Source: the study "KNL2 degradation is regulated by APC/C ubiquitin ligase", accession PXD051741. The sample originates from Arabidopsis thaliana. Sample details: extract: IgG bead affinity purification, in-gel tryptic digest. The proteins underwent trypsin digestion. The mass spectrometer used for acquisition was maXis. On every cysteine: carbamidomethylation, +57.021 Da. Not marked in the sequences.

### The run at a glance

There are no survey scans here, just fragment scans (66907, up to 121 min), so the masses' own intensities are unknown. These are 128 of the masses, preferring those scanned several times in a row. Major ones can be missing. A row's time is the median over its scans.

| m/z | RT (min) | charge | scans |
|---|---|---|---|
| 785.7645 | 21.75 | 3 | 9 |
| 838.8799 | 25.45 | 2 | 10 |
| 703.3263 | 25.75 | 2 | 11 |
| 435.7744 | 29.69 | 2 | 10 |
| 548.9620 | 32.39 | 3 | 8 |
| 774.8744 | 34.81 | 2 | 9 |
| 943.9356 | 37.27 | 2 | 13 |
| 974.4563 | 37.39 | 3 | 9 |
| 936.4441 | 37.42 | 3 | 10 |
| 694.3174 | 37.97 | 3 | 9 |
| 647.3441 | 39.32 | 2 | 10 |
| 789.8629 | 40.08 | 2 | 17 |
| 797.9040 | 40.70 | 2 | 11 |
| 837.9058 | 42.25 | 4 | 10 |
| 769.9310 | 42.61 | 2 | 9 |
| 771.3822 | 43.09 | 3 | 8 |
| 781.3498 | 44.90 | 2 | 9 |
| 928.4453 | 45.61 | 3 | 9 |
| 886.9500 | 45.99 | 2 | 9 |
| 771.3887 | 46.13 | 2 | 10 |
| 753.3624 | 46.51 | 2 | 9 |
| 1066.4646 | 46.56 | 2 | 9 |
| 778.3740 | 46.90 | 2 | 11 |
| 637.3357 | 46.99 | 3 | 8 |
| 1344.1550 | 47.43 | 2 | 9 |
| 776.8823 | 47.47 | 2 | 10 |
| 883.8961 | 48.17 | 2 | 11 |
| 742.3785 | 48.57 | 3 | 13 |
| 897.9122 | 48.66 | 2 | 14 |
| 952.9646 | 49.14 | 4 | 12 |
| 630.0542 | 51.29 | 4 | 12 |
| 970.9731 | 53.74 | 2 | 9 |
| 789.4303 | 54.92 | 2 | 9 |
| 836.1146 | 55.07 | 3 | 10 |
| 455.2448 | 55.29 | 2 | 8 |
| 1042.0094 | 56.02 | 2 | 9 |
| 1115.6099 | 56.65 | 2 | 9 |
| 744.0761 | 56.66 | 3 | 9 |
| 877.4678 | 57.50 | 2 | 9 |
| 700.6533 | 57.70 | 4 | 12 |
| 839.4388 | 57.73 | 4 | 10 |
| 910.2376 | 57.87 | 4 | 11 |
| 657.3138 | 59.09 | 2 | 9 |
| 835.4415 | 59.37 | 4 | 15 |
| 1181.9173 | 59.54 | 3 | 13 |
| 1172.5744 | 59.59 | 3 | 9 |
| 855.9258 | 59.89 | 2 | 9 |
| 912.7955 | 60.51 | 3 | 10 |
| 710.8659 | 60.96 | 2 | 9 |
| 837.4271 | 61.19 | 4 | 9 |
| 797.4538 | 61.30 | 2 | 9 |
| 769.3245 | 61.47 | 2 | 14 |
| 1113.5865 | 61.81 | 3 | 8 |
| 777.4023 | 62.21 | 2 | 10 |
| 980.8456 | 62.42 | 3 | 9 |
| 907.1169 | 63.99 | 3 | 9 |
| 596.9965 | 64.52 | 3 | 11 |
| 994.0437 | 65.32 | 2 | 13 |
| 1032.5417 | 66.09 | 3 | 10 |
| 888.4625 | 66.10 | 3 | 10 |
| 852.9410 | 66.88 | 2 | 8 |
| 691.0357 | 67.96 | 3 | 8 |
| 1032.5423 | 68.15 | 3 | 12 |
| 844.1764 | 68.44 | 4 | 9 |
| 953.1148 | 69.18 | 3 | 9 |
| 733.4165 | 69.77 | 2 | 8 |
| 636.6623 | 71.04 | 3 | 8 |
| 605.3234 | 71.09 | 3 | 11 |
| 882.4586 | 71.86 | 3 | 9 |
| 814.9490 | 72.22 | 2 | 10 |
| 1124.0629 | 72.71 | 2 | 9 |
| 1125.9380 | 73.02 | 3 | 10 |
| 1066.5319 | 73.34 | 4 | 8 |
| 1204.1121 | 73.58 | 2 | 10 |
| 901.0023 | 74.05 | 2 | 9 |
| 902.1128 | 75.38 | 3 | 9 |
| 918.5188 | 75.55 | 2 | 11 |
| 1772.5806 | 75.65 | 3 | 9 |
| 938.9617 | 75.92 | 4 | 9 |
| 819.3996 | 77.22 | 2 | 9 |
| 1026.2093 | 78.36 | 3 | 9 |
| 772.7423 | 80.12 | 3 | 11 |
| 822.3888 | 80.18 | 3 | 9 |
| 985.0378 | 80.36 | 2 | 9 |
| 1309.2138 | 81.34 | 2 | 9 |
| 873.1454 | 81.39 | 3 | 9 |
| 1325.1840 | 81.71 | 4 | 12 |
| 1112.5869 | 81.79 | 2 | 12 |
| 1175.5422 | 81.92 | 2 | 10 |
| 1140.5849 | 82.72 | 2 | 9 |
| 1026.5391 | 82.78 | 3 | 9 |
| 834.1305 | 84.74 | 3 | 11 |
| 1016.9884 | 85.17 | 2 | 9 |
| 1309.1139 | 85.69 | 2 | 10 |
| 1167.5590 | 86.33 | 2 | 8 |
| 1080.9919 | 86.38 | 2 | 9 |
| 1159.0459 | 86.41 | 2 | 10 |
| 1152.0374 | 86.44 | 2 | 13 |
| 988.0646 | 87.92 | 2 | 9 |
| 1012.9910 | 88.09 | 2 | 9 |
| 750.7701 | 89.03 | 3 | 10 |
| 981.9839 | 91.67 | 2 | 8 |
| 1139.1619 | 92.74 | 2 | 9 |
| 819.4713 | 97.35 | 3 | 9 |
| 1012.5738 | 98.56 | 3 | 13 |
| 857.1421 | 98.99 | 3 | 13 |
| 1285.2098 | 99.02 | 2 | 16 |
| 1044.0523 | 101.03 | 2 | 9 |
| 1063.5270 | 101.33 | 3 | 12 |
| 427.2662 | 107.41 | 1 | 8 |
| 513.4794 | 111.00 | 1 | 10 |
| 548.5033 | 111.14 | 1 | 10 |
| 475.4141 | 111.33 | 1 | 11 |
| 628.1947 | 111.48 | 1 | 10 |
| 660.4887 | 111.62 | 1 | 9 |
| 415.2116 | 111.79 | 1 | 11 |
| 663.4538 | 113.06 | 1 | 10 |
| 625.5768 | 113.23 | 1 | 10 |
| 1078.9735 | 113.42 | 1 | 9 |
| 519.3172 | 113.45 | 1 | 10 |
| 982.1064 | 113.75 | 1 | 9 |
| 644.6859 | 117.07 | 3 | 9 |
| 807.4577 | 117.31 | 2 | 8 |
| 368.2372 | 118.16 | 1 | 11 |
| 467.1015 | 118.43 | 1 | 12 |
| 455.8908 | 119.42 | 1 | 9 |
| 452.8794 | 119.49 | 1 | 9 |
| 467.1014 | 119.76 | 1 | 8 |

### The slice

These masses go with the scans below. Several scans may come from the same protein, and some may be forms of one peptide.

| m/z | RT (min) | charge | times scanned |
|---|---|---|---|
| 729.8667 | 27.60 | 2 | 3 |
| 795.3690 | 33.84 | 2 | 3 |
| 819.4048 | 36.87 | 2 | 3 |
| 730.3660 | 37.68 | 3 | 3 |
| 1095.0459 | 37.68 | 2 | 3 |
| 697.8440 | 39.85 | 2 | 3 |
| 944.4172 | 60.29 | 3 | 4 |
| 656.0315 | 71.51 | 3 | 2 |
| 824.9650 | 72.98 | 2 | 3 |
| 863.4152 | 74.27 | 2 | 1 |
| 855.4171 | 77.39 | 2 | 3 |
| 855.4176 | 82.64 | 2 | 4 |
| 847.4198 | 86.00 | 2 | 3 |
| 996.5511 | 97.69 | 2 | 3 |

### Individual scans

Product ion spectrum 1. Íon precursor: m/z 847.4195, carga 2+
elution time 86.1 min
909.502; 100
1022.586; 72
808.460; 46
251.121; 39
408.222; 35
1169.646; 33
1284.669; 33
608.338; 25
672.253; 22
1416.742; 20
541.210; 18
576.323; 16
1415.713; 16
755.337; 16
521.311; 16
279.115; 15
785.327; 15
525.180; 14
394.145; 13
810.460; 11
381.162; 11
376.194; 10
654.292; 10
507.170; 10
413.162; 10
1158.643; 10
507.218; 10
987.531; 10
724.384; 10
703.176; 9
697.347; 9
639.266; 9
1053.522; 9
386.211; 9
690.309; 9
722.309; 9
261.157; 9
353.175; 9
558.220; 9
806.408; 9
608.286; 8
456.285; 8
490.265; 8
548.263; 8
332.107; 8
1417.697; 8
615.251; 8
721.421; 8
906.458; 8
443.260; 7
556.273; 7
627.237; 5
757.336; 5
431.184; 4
Ranked matches:
- MFMDFLTSLSIFGGK	99%
Protein: hypothetical protein (AT9943_LOCUS8433, A0A7G2EF98)
Peaks accounted for: y3+ +GGK = 261.157; y4+ +F = 408.222; y5+ +I = 521.311; y6+ +S = 608.338; y7+ +L = 721.421; y8+ +S = 808.460; y9+ +T = 909.502; y10+ +L = 1022.586; y11+ +F = 1169.646; y12+ +D = 1284.669; y13+ +M = 1415.713; b2+ +MF = 279.115; b4+ +MD = 525.180; b5+ +F = 672.253; b6+ +L = 785.327; y11-H2O++ = 576.323; b4-H2O+ = 507.170; a2+ = 251.121; a6+ = 757.336; internal FMDF = 541.210

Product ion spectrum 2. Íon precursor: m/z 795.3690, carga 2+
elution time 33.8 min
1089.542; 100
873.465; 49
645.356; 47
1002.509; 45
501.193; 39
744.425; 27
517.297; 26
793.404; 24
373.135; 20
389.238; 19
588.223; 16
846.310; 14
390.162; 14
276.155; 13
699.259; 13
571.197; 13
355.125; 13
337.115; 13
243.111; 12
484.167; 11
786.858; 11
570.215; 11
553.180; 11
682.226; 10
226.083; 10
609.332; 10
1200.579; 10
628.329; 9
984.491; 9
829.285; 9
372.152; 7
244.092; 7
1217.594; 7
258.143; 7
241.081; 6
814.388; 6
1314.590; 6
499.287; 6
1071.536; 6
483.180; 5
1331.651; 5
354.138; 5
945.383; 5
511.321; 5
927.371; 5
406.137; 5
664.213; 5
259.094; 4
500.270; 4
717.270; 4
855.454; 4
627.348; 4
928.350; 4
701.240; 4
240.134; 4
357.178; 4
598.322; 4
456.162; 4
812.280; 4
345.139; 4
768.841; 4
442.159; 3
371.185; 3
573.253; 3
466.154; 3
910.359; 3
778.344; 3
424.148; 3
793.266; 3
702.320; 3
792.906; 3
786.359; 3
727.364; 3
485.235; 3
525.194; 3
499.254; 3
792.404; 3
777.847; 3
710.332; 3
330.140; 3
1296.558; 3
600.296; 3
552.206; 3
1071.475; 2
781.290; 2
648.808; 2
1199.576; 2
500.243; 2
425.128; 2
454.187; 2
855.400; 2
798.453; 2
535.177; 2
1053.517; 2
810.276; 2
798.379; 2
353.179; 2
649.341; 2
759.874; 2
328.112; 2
Ranked matches:
- (ac)-SENQSEEVQQIEK	99%
Protein: hypothetical protein (AT9943_LOCUS8433, A0A7G2EF98)
Peaks accounted for: y2+ +EK = 276.155; y3+ +I = 389.238; y4+ +Q = 517.297; y5+ +Q = 645.356; y6+ +V = 744.425; y7+ +E = 873.465; y8+ +E = 1002.509; y9+ +S = 1089.542; y10+ +Q = 1217.594; y11+ +N = 1331.651; b2+ +(ac)-SE = 259.094; b3+ +N = 373.135; b4+ +Q = 501.193; b5+ +S = 588.223; b6+ +E = 717.270; b7+ +E = 846.310; b8+ +V = 945.383; b11+ +QQI = 1314.590; y2-H2O+ = 258.143; y4-H2O+ = 499.287; y4-NH3+ = 500.270; y5-H2O+ = 627.348; y5-NH3+ = 628.329; y7-H2O+ = 855.454; y8-H2O+ = 984.491; y9-H2O+ = 1071.536; y10-H2O+ = 1199.576; y10-NH3+ = 1200.579; y10-H2O++ = 600.296; b2-H2O+ = 241.081; b3-H2O+ = 355.125; b4-H2O+ = 483.180; b4-NH3+ = 484.167; b5-H2O+ = 570.215; b5-NH3+ = 571.197; b6-H2O+ = 699.259; b7-NH3+ = 829.285; b8-H2O+ = 927.371; b8-NH3+ = 928.350; b11-H2O+ = 1296.558; a3+ = 345.139; precursor-H2O++ = 786.359; precursor-NH3++ = 786.858; internal EN-H2O = 226.083; internal NQ = 243.111; internal EN = 244.092; internal NQS = 330.140; internal ENQ-H2O = 354.138; internal EVQ = 357.178; internal ENQ = 372.152; internal EVQQ = 485.235; internal QQIE = 499.254

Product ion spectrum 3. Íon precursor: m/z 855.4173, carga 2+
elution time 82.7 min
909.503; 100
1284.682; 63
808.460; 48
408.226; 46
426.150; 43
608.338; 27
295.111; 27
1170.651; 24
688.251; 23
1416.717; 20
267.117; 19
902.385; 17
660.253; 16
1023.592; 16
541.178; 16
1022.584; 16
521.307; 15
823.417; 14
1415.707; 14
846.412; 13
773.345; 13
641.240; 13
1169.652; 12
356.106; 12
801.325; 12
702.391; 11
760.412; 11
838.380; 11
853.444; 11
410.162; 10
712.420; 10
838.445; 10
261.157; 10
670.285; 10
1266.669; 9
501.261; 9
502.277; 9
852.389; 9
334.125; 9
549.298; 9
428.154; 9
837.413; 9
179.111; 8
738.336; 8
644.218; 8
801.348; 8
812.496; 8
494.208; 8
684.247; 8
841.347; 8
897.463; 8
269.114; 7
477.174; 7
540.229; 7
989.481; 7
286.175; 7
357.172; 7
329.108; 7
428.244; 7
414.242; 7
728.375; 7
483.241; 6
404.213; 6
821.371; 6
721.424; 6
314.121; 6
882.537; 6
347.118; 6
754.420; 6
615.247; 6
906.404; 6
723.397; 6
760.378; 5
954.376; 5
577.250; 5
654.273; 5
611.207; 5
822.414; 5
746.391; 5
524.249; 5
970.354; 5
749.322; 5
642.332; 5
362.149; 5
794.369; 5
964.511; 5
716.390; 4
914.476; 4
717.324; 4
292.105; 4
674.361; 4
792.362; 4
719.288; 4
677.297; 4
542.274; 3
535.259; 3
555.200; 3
Relative to scan 1, the neutral mass is about 16.00 Da heavier. The peaks in common include that scan's y6+, y7+, y8+, y9+, y10+, y11+, y12+ and y13+. Shifted by that mass: scan 1's b2+ to 295.111, b4+ to 541.178, b5+ to 688.251, b6+ to 801.325.
Ranked matches:
- M(ox)FMDFLTSLSIFGGK	99%
Protein: hypothetical protein (AT9943_LOCUS8433, A0A7G2EF98)
Peaks accounted for: y3+ +GGK = 261.157; y4+ +F = 408.226; y5+ +I = 521.307; y6+ +S = 608.338; y7+ +L = 721.424; y8+ +S = 808.460; y9+ +T = 909.503; y10+ +L = 1022.584; y11+ +F = 1169.652; y12+ +D = 1284.682; y13+ +M = 1415.707; b2+ +M(ox)F = 295.111; b3+ +M = 426.150; b4+ +D = 541.178; b5+ +F = 688.251; b6+ +L = 801.325; b7+ +T = 902.385; y12-H2O+ = 1266.669; b7-CH4SO+ = 838.380; a2+ = 267.117; a5+ = 660.253; precursor-CH4SO++ = 823.417; precursor-H2O++ = 846.412; y10+ 13C = 1023.592; y13+ 13C = 1416.717

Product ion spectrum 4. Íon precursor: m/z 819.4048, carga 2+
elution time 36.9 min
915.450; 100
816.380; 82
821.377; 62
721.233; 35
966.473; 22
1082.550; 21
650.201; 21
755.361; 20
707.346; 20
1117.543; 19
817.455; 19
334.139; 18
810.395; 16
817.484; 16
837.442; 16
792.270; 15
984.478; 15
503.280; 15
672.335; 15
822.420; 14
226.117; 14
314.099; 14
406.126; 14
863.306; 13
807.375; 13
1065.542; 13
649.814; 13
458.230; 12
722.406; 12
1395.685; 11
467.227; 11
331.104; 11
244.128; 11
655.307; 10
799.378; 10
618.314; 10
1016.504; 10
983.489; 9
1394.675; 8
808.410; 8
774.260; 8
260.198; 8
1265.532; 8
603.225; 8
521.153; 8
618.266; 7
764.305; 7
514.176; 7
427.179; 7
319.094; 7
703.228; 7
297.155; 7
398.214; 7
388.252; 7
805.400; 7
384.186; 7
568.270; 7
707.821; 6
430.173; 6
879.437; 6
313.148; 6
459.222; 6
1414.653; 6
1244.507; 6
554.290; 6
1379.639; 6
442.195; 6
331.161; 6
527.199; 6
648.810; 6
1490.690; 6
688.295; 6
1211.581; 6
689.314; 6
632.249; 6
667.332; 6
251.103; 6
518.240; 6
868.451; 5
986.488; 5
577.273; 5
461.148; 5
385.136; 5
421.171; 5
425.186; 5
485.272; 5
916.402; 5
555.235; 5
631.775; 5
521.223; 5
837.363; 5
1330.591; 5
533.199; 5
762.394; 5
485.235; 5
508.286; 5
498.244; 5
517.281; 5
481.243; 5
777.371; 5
Ranked matches:
- DKSQNVEDYEGIIK	99%
Protein: hypothetical protein (AT9943_LOCUS8433, A0A7G2EF98)
Peaks accounted for: y2+ +IK = 260.198; y6+ = 722.406; y7+ +D = 837.442; y8+ +E = 966.473; y9+ +V = 1065.542; y12+ +SQN = 1394.675; b2+ +DK = 244.128; b3+ +S = 331.161; b4+ +Q = 459.222; b6+ +NV = 672.335; b8+ +ED = 916.402; b11+ +YEG = 1265.532; b2-H2O+ = 226.117; b3-H2O+ = 313.148; b4-NH3+ = 442.195; b6-NH3+ = 655.307; precursor-H2O++ = 810.395; y12+ 13C = 1395.685

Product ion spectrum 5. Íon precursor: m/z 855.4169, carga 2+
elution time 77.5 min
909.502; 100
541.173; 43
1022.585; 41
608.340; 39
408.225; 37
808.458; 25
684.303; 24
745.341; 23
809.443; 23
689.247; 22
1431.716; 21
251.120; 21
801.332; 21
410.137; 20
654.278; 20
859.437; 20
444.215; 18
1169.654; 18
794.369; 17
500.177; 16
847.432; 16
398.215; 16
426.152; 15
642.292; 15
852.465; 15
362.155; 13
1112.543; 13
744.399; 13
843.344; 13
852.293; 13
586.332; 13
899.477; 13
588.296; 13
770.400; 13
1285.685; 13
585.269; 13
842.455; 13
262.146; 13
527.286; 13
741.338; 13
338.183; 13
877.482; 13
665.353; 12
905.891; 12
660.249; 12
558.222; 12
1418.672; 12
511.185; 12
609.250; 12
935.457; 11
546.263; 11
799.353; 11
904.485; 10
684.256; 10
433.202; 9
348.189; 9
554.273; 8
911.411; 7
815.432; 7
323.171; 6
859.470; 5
Same precursor as scan 3, but 5 min earlier. A modification may sit on another residue here, which would move the fragments between the two sites. Recurring here: scan 3's b4+, b6+, y4+, y6+, y8+, y9+, y10+ and y11+.
Ranked matches:
- MFM(ox)DFLTSLSIFGGK	85%
- M(ox)FMDFLTSLSIFGGK	15%
Protein: hypothetical protein (AT9943_LOCUS8433, A0A7G2EF98)
Fragments explained for the leading candidate: y4+ = 408.225; y6+ +SI = 608.340; y8+ +SL = 808.458; y9+ +T = 909.502; y10+ +L = 1022.585; y11+ +F = 1169.654; y13+ +M(ox)D = 1431.716; b3+ +MFM(ox) = 426.152; b4+ +D = 541.173; b6+ +FL = 801.332; b3-CH4SO+ = 362.155; a2+ = 251.120; internal SIF = 348.189; internal FM(ox)D = 410.137

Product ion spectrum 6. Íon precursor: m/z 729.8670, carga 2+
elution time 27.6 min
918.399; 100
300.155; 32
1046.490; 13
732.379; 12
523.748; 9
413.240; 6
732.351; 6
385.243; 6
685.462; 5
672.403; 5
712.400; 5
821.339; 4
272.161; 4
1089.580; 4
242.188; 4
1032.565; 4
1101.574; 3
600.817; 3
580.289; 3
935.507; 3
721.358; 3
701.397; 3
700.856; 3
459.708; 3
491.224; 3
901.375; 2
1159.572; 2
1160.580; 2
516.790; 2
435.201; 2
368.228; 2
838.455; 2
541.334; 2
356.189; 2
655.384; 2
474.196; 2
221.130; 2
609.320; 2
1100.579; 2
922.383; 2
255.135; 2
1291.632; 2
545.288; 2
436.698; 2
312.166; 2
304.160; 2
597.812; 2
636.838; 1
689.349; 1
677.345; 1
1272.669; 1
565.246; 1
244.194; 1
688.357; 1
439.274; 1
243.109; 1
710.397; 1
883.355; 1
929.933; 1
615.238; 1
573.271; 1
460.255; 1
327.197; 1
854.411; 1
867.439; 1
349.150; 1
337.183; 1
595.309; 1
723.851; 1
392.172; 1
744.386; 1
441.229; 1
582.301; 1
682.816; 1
Ranked matches:
- GELLKPQEEMER	99%
Protein: hypothetical protein (AT9943_LOCUS8433, A0A7G2EF98)
Peaks accounted for: y2+ +ER = 304.160; y3+ +M = 435.201; y6+ +QEE = 821.339; y7+ +P = 918.399; y7++ = 459.708; y8+ +K = 1046.490; y8++ = 523.748; y9+ +L = 1159.572; y9++ = 580.289; y10+ +L = 1272.669; y10++ = 636.838; b3+ +GEL = 300.155; b4+ +L = 413.240; b5+ +K = 541.334; y7-NH3+ = 901.375; a3+ = 272.161; a4+ = 385.243; precursor-NH3++ = 721.358; internal LK = 242.188; y9+ 13C = 1160.580

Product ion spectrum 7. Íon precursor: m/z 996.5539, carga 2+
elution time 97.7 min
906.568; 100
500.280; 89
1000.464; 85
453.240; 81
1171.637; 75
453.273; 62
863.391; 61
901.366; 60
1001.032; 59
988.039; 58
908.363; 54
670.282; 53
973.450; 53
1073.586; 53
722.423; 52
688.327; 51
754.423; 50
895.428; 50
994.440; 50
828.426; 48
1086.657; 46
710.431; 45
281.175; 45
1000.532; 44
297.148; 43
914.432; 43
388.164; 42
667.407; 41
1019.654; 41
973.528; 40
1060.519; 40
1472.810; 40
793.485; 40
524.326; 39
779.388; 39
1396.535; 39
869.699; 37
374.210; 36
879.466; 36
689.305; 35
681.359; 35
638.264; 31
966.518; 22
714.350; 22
Ranked matches:
- (+26)-IVDVLVQLLNTEEPVER	40%
Protein: hypothetical protein (AT9943_LOCUS8433, A0A7G2EF98), if the peptide is right
Peaks accounted for: y4+ = 500.280; b4+ = 453.273; b7+ +LVQ = 793.485; b8+ +L = 906.568; b9+ +L = 1019.654; precursor-NH3++ = 988.039

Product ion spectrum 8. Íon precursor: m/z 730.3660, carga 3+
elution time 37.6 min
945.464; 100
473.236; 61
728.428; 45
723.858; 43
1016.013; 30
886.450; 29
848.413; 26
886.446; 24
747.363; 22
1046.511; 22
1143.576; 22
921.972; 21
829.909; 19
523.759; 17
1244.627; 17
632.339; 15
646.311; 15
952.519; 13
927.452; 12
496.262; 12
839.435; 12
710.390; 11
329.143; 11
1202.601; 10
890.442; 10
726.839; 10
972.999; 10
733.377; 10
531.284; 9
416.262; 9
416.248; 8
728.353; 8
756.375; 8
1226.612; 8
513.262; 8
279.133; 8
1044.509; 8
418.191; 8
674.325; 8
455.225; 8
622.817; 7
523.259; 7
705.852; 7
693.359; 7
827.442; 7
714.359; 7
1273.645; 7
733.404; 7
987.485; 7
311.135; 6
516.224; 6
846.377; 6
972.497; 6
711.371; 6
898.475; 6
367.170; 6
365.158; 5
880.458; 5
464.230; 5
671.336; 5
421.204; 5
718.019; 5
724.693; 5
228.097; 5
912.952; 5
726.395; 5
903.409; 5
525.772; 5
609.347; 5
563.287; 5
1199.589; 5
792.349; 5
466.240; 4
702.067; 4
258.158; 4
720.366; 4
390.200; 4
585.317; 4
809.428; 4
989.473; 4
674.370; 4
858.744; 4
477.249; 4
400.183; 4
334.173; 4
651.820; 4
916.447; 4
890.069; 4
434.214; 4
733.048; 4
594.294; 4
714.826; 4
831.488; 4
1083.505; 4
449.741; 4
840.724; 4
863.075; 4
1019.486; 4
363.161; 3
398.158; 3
Ranked matches:
- ASSTALFTHAGVTPTTDDQIR	99%
Protein: hypothetical protein (AT9943_LOCUS8433, A0A7G2EF98)
Peaks accounted for: y3+ +QIR = 416.262; y5+ +DD = 646.311; y6+ +T = 747.363; y7+ +T = 848.413; y8+ +P = 945.464; y8++ = 473.236; y9+ +T = 1046.511; y9++ = 523.759; y11+ +GV = 1202.601; y12+ +A = 1273.645; y13++ +H = 705.852; y14++ +T = 756.375; y16++ +LF = 886.450; y17++ +A = 921.972; y18++ +T = 972.497; y19++ +S = 1016.013; b5+ = 418.191; b6+ +L = 531.284; b9+ +FTH = 916.447; b10+ +A = 987.485; b11+ +G = 1044.509; b12+ +V = 1143.576; b13+ +T = 1244.627; b13++ = 622.817; b14++ +P = 671.336; b17++ +TTD = 829.909; y8-H2O+ = 927.452; y8-H2O++ = 464.230; y17-H2O++ = 912.952; b3-H2O+ = 228.097; b4-H2O+ = 329.143; b5-H2O+ = 400.183; b6-H2O+ = 513.262; b12-H2O++ = 563.287; b13-H2O+ = 1226.612; a5+ = 390.200; precursor-NH3+++ = 724.693; internal THAG = 367.170; y18++ 13C = 972.999

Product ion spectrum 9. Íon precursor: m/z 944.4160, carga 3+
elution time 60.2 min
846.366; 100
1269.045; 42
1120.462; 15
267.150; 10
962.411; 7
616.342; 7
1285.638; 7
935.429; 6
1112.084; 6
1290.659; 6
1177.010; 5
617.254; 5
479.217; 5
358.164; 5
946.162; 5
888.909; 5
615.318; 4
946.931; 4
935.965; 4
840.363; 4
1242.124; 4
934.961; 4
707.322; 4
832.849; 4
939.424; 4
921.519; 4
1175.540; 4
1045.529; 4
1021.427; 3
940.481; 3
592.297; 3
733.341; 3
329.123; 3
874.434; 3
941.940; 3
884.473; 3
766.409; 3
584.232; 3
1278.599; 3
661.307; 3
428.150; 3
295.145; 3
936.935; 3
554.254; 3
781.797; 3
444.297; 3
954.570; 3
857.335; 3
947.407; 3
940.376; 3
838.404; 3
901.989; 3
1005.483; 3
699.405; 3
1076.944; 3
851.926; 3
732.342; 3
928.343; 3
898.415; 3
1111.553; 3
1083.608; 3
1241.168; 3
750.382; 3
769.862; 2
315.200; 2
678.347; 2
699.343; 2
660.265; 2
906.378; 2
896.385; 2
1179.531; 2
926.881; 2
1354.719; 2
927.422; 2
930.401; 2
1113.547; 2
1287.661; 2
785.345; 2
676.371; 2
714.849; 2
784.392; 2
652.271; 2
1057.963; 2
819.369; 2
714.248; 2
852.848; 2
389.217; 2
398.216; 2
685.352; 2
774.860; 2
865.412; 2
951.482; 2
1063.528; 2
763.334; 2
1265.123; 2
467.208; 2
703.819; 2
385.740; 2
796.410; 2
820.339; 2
Ranked matches:
- FFPSLSTEAFDAHM(ox)DCIDDGDLGVR	90%
Protein: hypothetical protein (AT9943_LOCUS8433, A0A7G2EF98)
Peaks accounted for: y4+ = 444.297; y6+ +GD = 616.342; y15++ = 852.848; y19++ = 1076.944; y20++ +S = 1120.462; y21++ +L = 1177.010; y23++ +PS = 1269.045; y23+++ = 846.366; b2+ +FF = 295.145; a2+ = 267.150

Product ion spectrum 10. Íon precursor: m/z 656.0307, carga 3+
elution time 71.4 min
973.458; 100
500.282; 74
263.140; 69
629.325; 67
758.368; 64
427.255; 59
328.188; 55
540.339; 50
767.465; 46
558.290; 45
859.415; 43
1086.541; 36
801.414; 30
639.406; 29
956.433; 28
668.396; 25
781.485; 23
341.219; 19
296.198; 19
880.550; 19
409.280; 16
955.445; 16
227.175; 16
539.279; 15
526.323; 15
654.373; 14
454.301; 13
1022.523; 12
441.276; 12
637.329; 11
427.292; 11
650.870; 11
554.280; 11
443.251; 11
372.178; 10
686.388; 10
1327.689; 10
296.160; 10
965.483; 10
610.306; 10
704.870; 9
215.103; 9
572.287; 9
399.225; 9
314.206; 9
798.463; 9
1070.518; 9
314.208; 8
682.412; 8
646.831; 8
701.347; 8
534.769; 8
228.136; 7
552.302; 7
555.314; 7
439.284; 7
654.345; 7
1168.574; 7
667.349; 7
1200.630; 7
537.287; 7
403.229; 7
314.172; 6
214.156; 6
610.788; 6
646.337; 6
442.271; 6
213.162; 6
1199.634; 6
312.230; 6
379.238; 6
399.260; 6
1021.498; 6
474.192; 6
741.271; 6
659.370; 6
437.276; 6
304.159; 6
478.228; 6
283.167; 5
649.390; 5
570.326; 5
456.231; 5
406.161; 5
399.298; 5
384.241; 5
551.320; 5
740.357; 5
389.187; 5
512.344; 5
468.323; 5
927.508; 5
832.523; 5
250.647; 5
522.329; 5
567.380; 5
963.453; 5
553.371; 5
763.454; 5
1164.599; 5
Ranked matches:
- IVDVLVQLLNTEEPVER	99%
Protein: hypothetical protein (AT9943_LOCUS8433, A0A7G2EF98)
Peaks accounted for: y2+ +ER = 304.159; y3+ +V = 403.229; y4+ +P = 500.282; y4++ = 250.647; y5+ +E = 629.325; y6+ +E = 758.368; y7+ +T = 859.415; y8+ +N = 973.458; y9+ +L = 1086.541; y10+ +L = 1199.634; y11+ +Q = 1327.689; b2+ +IV = 213.162; b3+ +D = 328.188; b4+ +V = 427.255; b5+ +L = 540.339; b6+ +V = 639.406; b7+ +Q = 767.465; b8+ +L = 880.550; y6-H2O+ = 740.357; y8-H2O+ = 955.445; y8-NH3+ = 956.433; y8-H2O++ = 478.228; y9-H2O++ = 534.769; y12-H2O++ = 704.870; b5-H2O+ = 522.329; a4+ = 399.260; a5+ = 512.344; internal VD = 215.103; internal LL = 227.175; internal VQ = 228.136; internal VLV = 312.230; internal VDV = 314.172; internal LVQ = 341.219; internal LVQL = 454.301; y10+ 13C = 1200.630

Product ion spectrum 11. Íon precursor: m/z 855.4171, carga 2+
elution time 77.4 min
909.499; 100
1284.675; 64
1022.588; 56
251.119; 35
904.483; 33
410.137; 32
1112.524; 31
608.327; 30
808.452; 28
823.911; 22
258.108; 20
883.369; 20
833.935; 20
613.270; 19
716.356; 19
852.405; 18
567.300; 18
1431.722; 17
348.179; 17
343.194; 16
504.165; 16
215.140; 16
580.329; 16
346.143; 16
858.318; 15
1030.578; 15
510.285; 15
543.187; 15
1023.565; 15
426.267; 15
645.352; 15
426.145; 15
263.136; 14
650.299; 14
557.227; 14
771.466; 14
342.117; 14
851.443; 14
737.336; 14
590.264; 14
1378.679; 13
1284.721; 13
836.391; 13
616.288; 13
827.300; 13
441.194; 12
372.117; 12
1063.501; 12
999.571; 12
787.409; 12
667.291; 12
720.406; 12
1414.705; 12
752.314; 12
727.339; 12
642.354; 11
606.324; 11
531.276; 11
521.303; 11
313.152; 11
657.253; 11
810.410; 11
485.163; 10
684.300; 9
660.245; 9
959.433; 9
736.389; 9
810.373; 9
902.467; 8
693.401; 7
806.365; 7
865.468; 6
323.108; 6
The same precursor as scan 3, but 5 min earlier. A modification may sit on another residue here, which would move the fragments between the two sites. Recurring here: that scan's b3+, y5+, y6+, y8+, y9+, y10+ and y12+.
Ranked matches:
- MFM(ox)DFLTSLSIFGGK	85%
Protein: hypothetical protein (AT9943_LOCUS8433, A0A7G2EF98)
Peaks accounted for: y5+ = 521.303; y6+ +S = 608.327; y8+ +SL = 808.452; y9+ +T = 909.499; y10+ +L = 1022.588; y12+ +DF = 1284.675; y13+ +M(ox) = 1431.722; y13++ = 716.356; b3+ +MFM(ox) = 426.145; y13-NH3+ = 1414.705; a2+ = 251.119; internal FM(ox)D = 410.137

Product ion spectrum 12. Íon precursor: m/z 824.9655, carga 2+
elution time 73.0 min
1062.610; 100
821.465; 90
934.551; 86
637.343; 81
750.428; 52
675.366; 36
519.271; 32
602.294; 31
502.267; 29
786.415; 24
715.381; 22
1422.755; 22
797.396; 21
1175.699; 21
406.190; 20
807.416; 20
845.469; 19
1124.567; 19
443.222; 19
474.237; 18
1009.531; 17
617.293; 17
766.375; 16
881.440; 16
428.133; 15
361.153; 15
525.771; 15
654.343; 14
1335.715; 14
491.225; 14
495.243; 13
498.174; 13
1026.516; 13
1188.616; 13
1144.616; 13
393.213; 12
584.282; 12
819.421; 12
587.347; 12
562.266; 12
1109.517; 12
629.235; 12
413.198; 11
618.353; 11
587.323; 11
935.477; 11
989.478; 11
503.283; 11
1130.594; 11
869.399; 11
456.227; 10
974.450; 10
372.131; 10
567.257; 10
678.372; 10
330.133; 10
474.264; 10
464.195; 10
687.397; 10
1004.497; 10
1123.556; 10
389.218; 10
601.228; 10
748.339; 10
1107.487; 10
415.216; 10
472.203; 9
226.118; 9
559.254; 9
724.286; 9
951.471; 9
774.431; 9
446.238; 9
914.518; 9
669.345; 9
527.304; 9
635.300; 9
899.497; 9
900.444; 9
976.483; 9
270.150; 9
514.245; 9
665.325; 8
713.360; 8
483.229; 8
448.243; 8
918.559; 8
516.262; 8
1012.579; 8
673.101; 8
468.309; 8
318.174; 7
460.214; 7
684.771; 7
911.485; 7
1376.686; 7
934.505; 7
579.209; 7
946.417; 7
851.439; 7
Ranked matches:
- LISCLQLALPFFAR	99%
Protein: hypothetical protein (AT9943_LOCUS8433, A0A7G2EF98)
Peaks accounted for: y5+ = 637.343; y6+ +L = 750.428; y7+ +A = 821.465; y8+ +L = 934.551; y9+ +Q = 1062.610; y10+ +L = 1175.699; y11+ +C = 1335.715; y12+ +S = 1422.755; b4+ = 474.237; b5+ +L = 587.323; b6+ +Q = 715.381; b8+ +LA = 899.497; b9+ +L = 1012.579; b4-H2O+ = 456.227; internal ISC = 361.153

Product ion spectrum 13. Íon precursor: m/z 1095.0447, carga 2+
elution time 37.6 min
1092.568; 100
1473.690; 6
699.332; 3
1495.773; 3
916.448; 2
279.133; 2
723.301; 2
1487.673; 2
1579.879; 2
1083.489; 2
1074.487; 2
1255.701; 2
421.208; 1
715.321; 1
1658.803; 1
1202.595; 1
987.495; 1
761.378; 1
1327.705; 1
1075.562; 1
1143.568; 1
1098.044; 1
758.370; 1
Same neutral mass as scan 8, at another charge and at about the same time. Shared peaks include scan 8's b9+, b10+, b12+ and y11+.
Ranked matches:
- ASSTALFTHAGVTPTTDDQIR	60%
Protein: hypothetical protein (AT9943_LOCUS8433, A0A7G2EF98), if the peptide is right
Peaks accounted for: y11+ = 1202.595; b9+ = 916.448; b10+ +A = 987.495; b12+ +GV = 1143.568; b17+ = 1658.803; b8-H2O+ = 761.378

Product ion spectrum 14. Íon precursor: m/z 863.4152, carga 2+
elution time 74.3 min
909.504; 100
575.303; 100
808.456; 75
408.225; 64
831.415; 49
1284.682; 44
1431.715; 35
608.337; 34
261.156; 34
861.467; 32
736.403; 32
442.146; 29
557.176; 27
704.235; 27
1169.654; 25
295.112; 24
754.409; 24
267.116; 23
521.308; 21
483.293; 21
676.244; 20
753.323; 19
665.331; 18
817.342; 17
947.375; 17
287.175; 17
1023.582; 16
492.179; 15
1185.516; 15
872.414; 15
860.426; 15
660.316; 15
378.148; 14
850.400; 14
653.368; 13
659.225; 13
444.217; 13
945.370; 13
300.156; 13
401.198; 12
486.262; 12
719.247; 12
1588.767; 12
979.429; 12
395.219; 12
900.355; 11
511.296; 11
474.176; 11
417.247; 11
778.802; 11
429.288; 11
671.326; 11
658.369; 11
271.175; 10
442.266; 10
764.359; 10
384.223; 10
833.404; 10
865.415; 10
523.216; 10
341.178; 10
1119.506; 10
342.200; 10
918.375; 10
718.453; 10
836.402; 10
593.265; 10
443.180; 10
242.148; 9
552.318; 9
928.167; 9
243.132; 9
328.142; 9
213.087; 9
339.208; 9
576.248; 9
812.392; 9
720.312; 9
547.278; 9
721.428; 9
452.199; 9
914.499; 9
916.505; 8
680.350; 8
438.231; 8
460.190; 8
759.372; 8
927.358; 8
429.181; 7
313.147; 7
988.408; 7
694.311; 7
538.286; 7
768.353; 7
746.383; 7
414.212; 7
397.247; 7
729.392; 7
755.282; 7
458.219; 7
Against scan 3, the neutral mass is about 16.00 Da heavier. The peaks in common include scan 3's y4+, y5+, y6+, y7+, y8+, y9+, y11+ and y12+. Moved by the same mass: scan 3's b3+ to 442.146, b4+ to 557.176, b5+ to 704.235, b7+ to 918.375, y13+ to 1431.715.
Ranked matches:
- M(ox)FM(ox)DFLTSLSIFGGK	99%
Protein: hypothetical protein (AT9943_LOCUS8433, A0A7G2EF98)
Peaks accounted for: y3+ +GGK = 261.156; y4+ +F = 408.225; y5+ +I = 521.308; y6+ +S = 608.337; y7+ +L = 721.428; y8+ +S = 808.456; y9+ +T = 909.504; y11+ +FL = 1169.654; y12+ +D = 1284.682; y13+ +M(ox) = 1431.715; b2+ +M(ox)F = 295.112; b3+ +M(ox) = 442.146; b4+ +D = 557.176; b5+ +F = 704.235; b7+ +LT = 918.375; b3-CH4SO+ = 378.148; b6-CH4SO+ = 753.323; b7-H2O+ = 900.355; a2+ = 267.116; a5+ = 676.244; precursor-CH4SO++ = 831.415

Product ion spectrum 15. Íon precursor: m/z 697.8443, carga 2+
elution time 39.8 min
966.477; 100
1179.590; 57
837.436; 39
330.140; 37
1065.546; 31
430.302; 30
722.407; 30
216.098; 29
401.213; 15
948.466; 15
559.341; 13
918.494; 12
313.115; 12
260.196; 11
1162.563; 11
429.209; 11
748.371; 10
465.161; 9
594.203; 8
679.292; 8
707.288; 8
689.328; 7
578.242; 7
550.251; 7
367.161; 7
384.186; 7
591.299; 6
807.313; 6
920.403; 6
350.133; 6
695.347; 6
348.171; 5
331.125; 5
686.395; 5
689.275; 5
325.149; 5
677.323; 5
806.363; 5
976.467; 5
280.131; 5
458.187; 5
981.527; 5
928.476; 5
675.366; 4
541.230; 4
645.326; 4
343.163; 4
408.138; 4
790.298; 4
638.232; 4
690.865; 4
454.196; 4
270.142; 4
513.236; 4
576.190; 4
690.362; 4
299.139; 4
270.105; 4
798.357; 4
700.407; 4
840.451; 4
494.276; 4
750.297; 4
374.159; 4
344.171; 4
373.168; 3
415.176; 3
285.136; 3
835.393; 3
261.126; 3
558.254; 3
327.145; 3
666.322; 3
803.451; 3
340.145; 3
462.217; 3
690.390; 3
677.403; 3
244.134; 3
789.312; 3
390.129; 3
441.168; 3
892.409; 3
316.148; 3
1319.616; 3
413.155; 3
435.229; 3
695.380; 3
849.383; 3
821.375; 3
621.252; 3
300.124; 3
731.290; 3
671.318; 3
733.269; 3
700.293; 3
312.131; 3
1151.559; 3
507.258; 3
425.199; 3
Against scan 4, the neutral mass is about 243.12 Da lighter. Shared peaks include scan 4's y2+, y6+, y7+, y8+ and y9+. Shifted by that mass: scan 4's b4+ to 216.098 (b2+ here), b6+ to 429.209 (b4+ here).
Ranked matches:
- SQNVEDYEGIIK	99%
Protein: hypothetical protein (AT9943_LOCUS8433, A0A7G2EF98)
Peaks accounted for: y2+ +IK = 260.196; y4+ +GI = 430.302; y5+ +E = 559.341; y6+ +Y = 722.407; y7+ +D = 837.436; y8+ +E = 966.477; y9+ +V = 1065.546; y10+ +N = 1179.590; b2+ +SQ = 216.098; b3+ +N = 330.140; b4+ +V = 429.209; b5+ +E = 558.254; y8-H2O+ = 948.466; y10-NH3+ = 1162.563; y11-H2O++ = 645.326; b3-H2O+ = 312.131; b3-NH3+ = 313.115; b5-NH3+ = 541.230; a4+ = 401.213; precursor-NH3++ = 689.328; internal NVE-H2O = 325.149; internal NVE = 343.163; internal YEG = 350.133; internal EDY-H2O = 390.129; internal EDY = 408.138; internal NVED = 458.187; internal DYEG = 465.161

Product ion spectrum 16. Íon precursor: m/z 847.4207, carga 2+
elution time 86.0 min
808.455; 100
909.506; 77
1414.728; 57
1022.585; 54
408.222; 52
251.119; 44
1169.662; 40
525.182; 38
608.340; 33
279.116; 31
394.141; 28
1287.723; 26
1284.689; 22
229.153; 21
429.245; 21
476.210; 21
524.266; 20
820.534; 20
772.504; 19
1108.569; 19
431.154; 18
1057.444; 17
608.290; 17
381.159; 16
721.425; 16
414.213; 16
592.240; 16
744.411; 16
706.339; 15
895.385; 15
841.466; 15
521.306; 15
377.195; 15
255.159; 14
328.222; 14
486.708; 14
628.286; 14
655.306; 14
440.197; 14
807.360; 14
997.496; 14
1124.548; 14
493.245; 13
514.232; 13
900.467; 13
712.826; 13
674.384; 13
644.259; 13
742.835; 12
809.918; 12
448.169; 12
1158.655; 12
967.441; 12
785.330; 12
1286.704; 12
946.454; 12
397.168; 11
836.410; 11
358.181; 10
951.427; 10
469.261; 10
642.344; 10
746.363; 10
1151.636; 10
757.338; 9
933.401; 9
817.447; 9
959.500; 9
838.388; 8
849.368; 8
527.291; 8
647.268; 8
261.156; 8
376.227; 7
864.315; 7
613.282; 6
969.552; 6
The same precursor as scan 1 and at about the same time. Shared peaks include scan 1's y5+, y6+, y7+, y8+, y9+, y10+, y11+ and y12+.
Ranked matches:
- MFMDFLTSLSIFGGK	99%
Protein: hypothetical protein (AT9943_LOCUS8433, A0A7G2EF98)
Peaks accounted for: y3+ +GGK = 261.156; y4+ +F = 408.222; y5+ +I = 521.306; y6+ +S = 608.340; y7+ +L = 721.425; y8+ +S = 808.455; y9+ +T = 909.506; y10+ +L = 1022.585; y11+ +F = 1169.662; y12+ +D = 1284.689; b2+ +MF = 279.116; b4+ +MD = 525.182; b6+ +FL = 785.330; y11-H2O+ = 1151.636; a2+ = 251.119; a6+ = 757.338; internal FMD = 394.141

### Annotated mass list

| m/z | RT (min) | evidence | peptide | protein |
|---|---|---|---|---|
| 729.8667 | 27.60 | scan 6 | GELLKPQEEMER | hypothetical protein (A0A7G2EF98) |
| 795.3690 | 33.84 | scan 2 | (ac)-SENQSEEVQQIEK | hypothetical protein (A0A7G2EF98) |
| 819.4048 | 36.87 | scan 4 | DKSQNVEDYEGIIK | hypothetical protein (A0A7G2EF98) |
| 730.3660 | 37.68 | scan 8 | ASSTALFTHAGVTPTTDDQIR | hypothetical protein (A0A7G2EF98) |
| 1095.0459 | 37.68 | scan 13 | ASSTALFTHAGVTPTTDDQIR (uncertain) | hypothetical protein (A0A7G2EF98), if the peptide is right |
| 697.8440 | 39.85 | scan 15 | SQNVEDYEGIIK | hypothetical protein (A0A7G2EF98) |
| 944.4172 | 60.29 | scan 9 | FFPSLSTEAFDAHM(ox)DCIDDGDLGVR | hypothetical protein (A0A7G2EF98) |
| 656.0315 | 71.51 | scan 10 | IVDVLVQLLNTEEPVER | hypothetical protein (A0A7G2EF98) |
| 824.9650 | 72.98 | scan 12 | LISCLQLALPFFAR | hypothetical protein (A0A7G2EF98) |
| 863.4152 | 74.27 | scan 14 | M(ox)FM(ox)DFLTSLSIFGGK | hypothetical protein (A0A7G2EF98) |
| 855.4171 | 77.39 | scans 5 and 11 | MFM(ox)DFLTSLSIFGGK | hypothetical protein (A0A7G2EF98) |
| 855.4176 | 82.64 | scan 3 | M(ox)FMDFLTSLSIFGGK | hypothetical protein (A0A7G2EF98) |
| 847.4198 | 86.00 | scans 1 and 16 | MFMDFLTSLSIFGGK | hypothetical protein (A0A7G2EF98) |
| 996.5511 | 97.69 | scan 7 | (+26)-IVDVLVQLLNTEEPVER (only a guess) | hypothetical protein (A0A7G2EF98), if the peptide is right |

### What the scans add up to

- Scans 1, 2, 3, 4, 5, 6, 8, 9, 10, 11, 12, 14, 15 and 16: 9 peptides of hypothetical protein (AT9943_LOCUS8433, A0A7G2EF98). These scans cover residues 2-14, 27-40, 62-86, 107-123, 140-160, 176-187, 207-221 and 255-268 of its 1652 residues. Scans 7 and 13 may belong here too.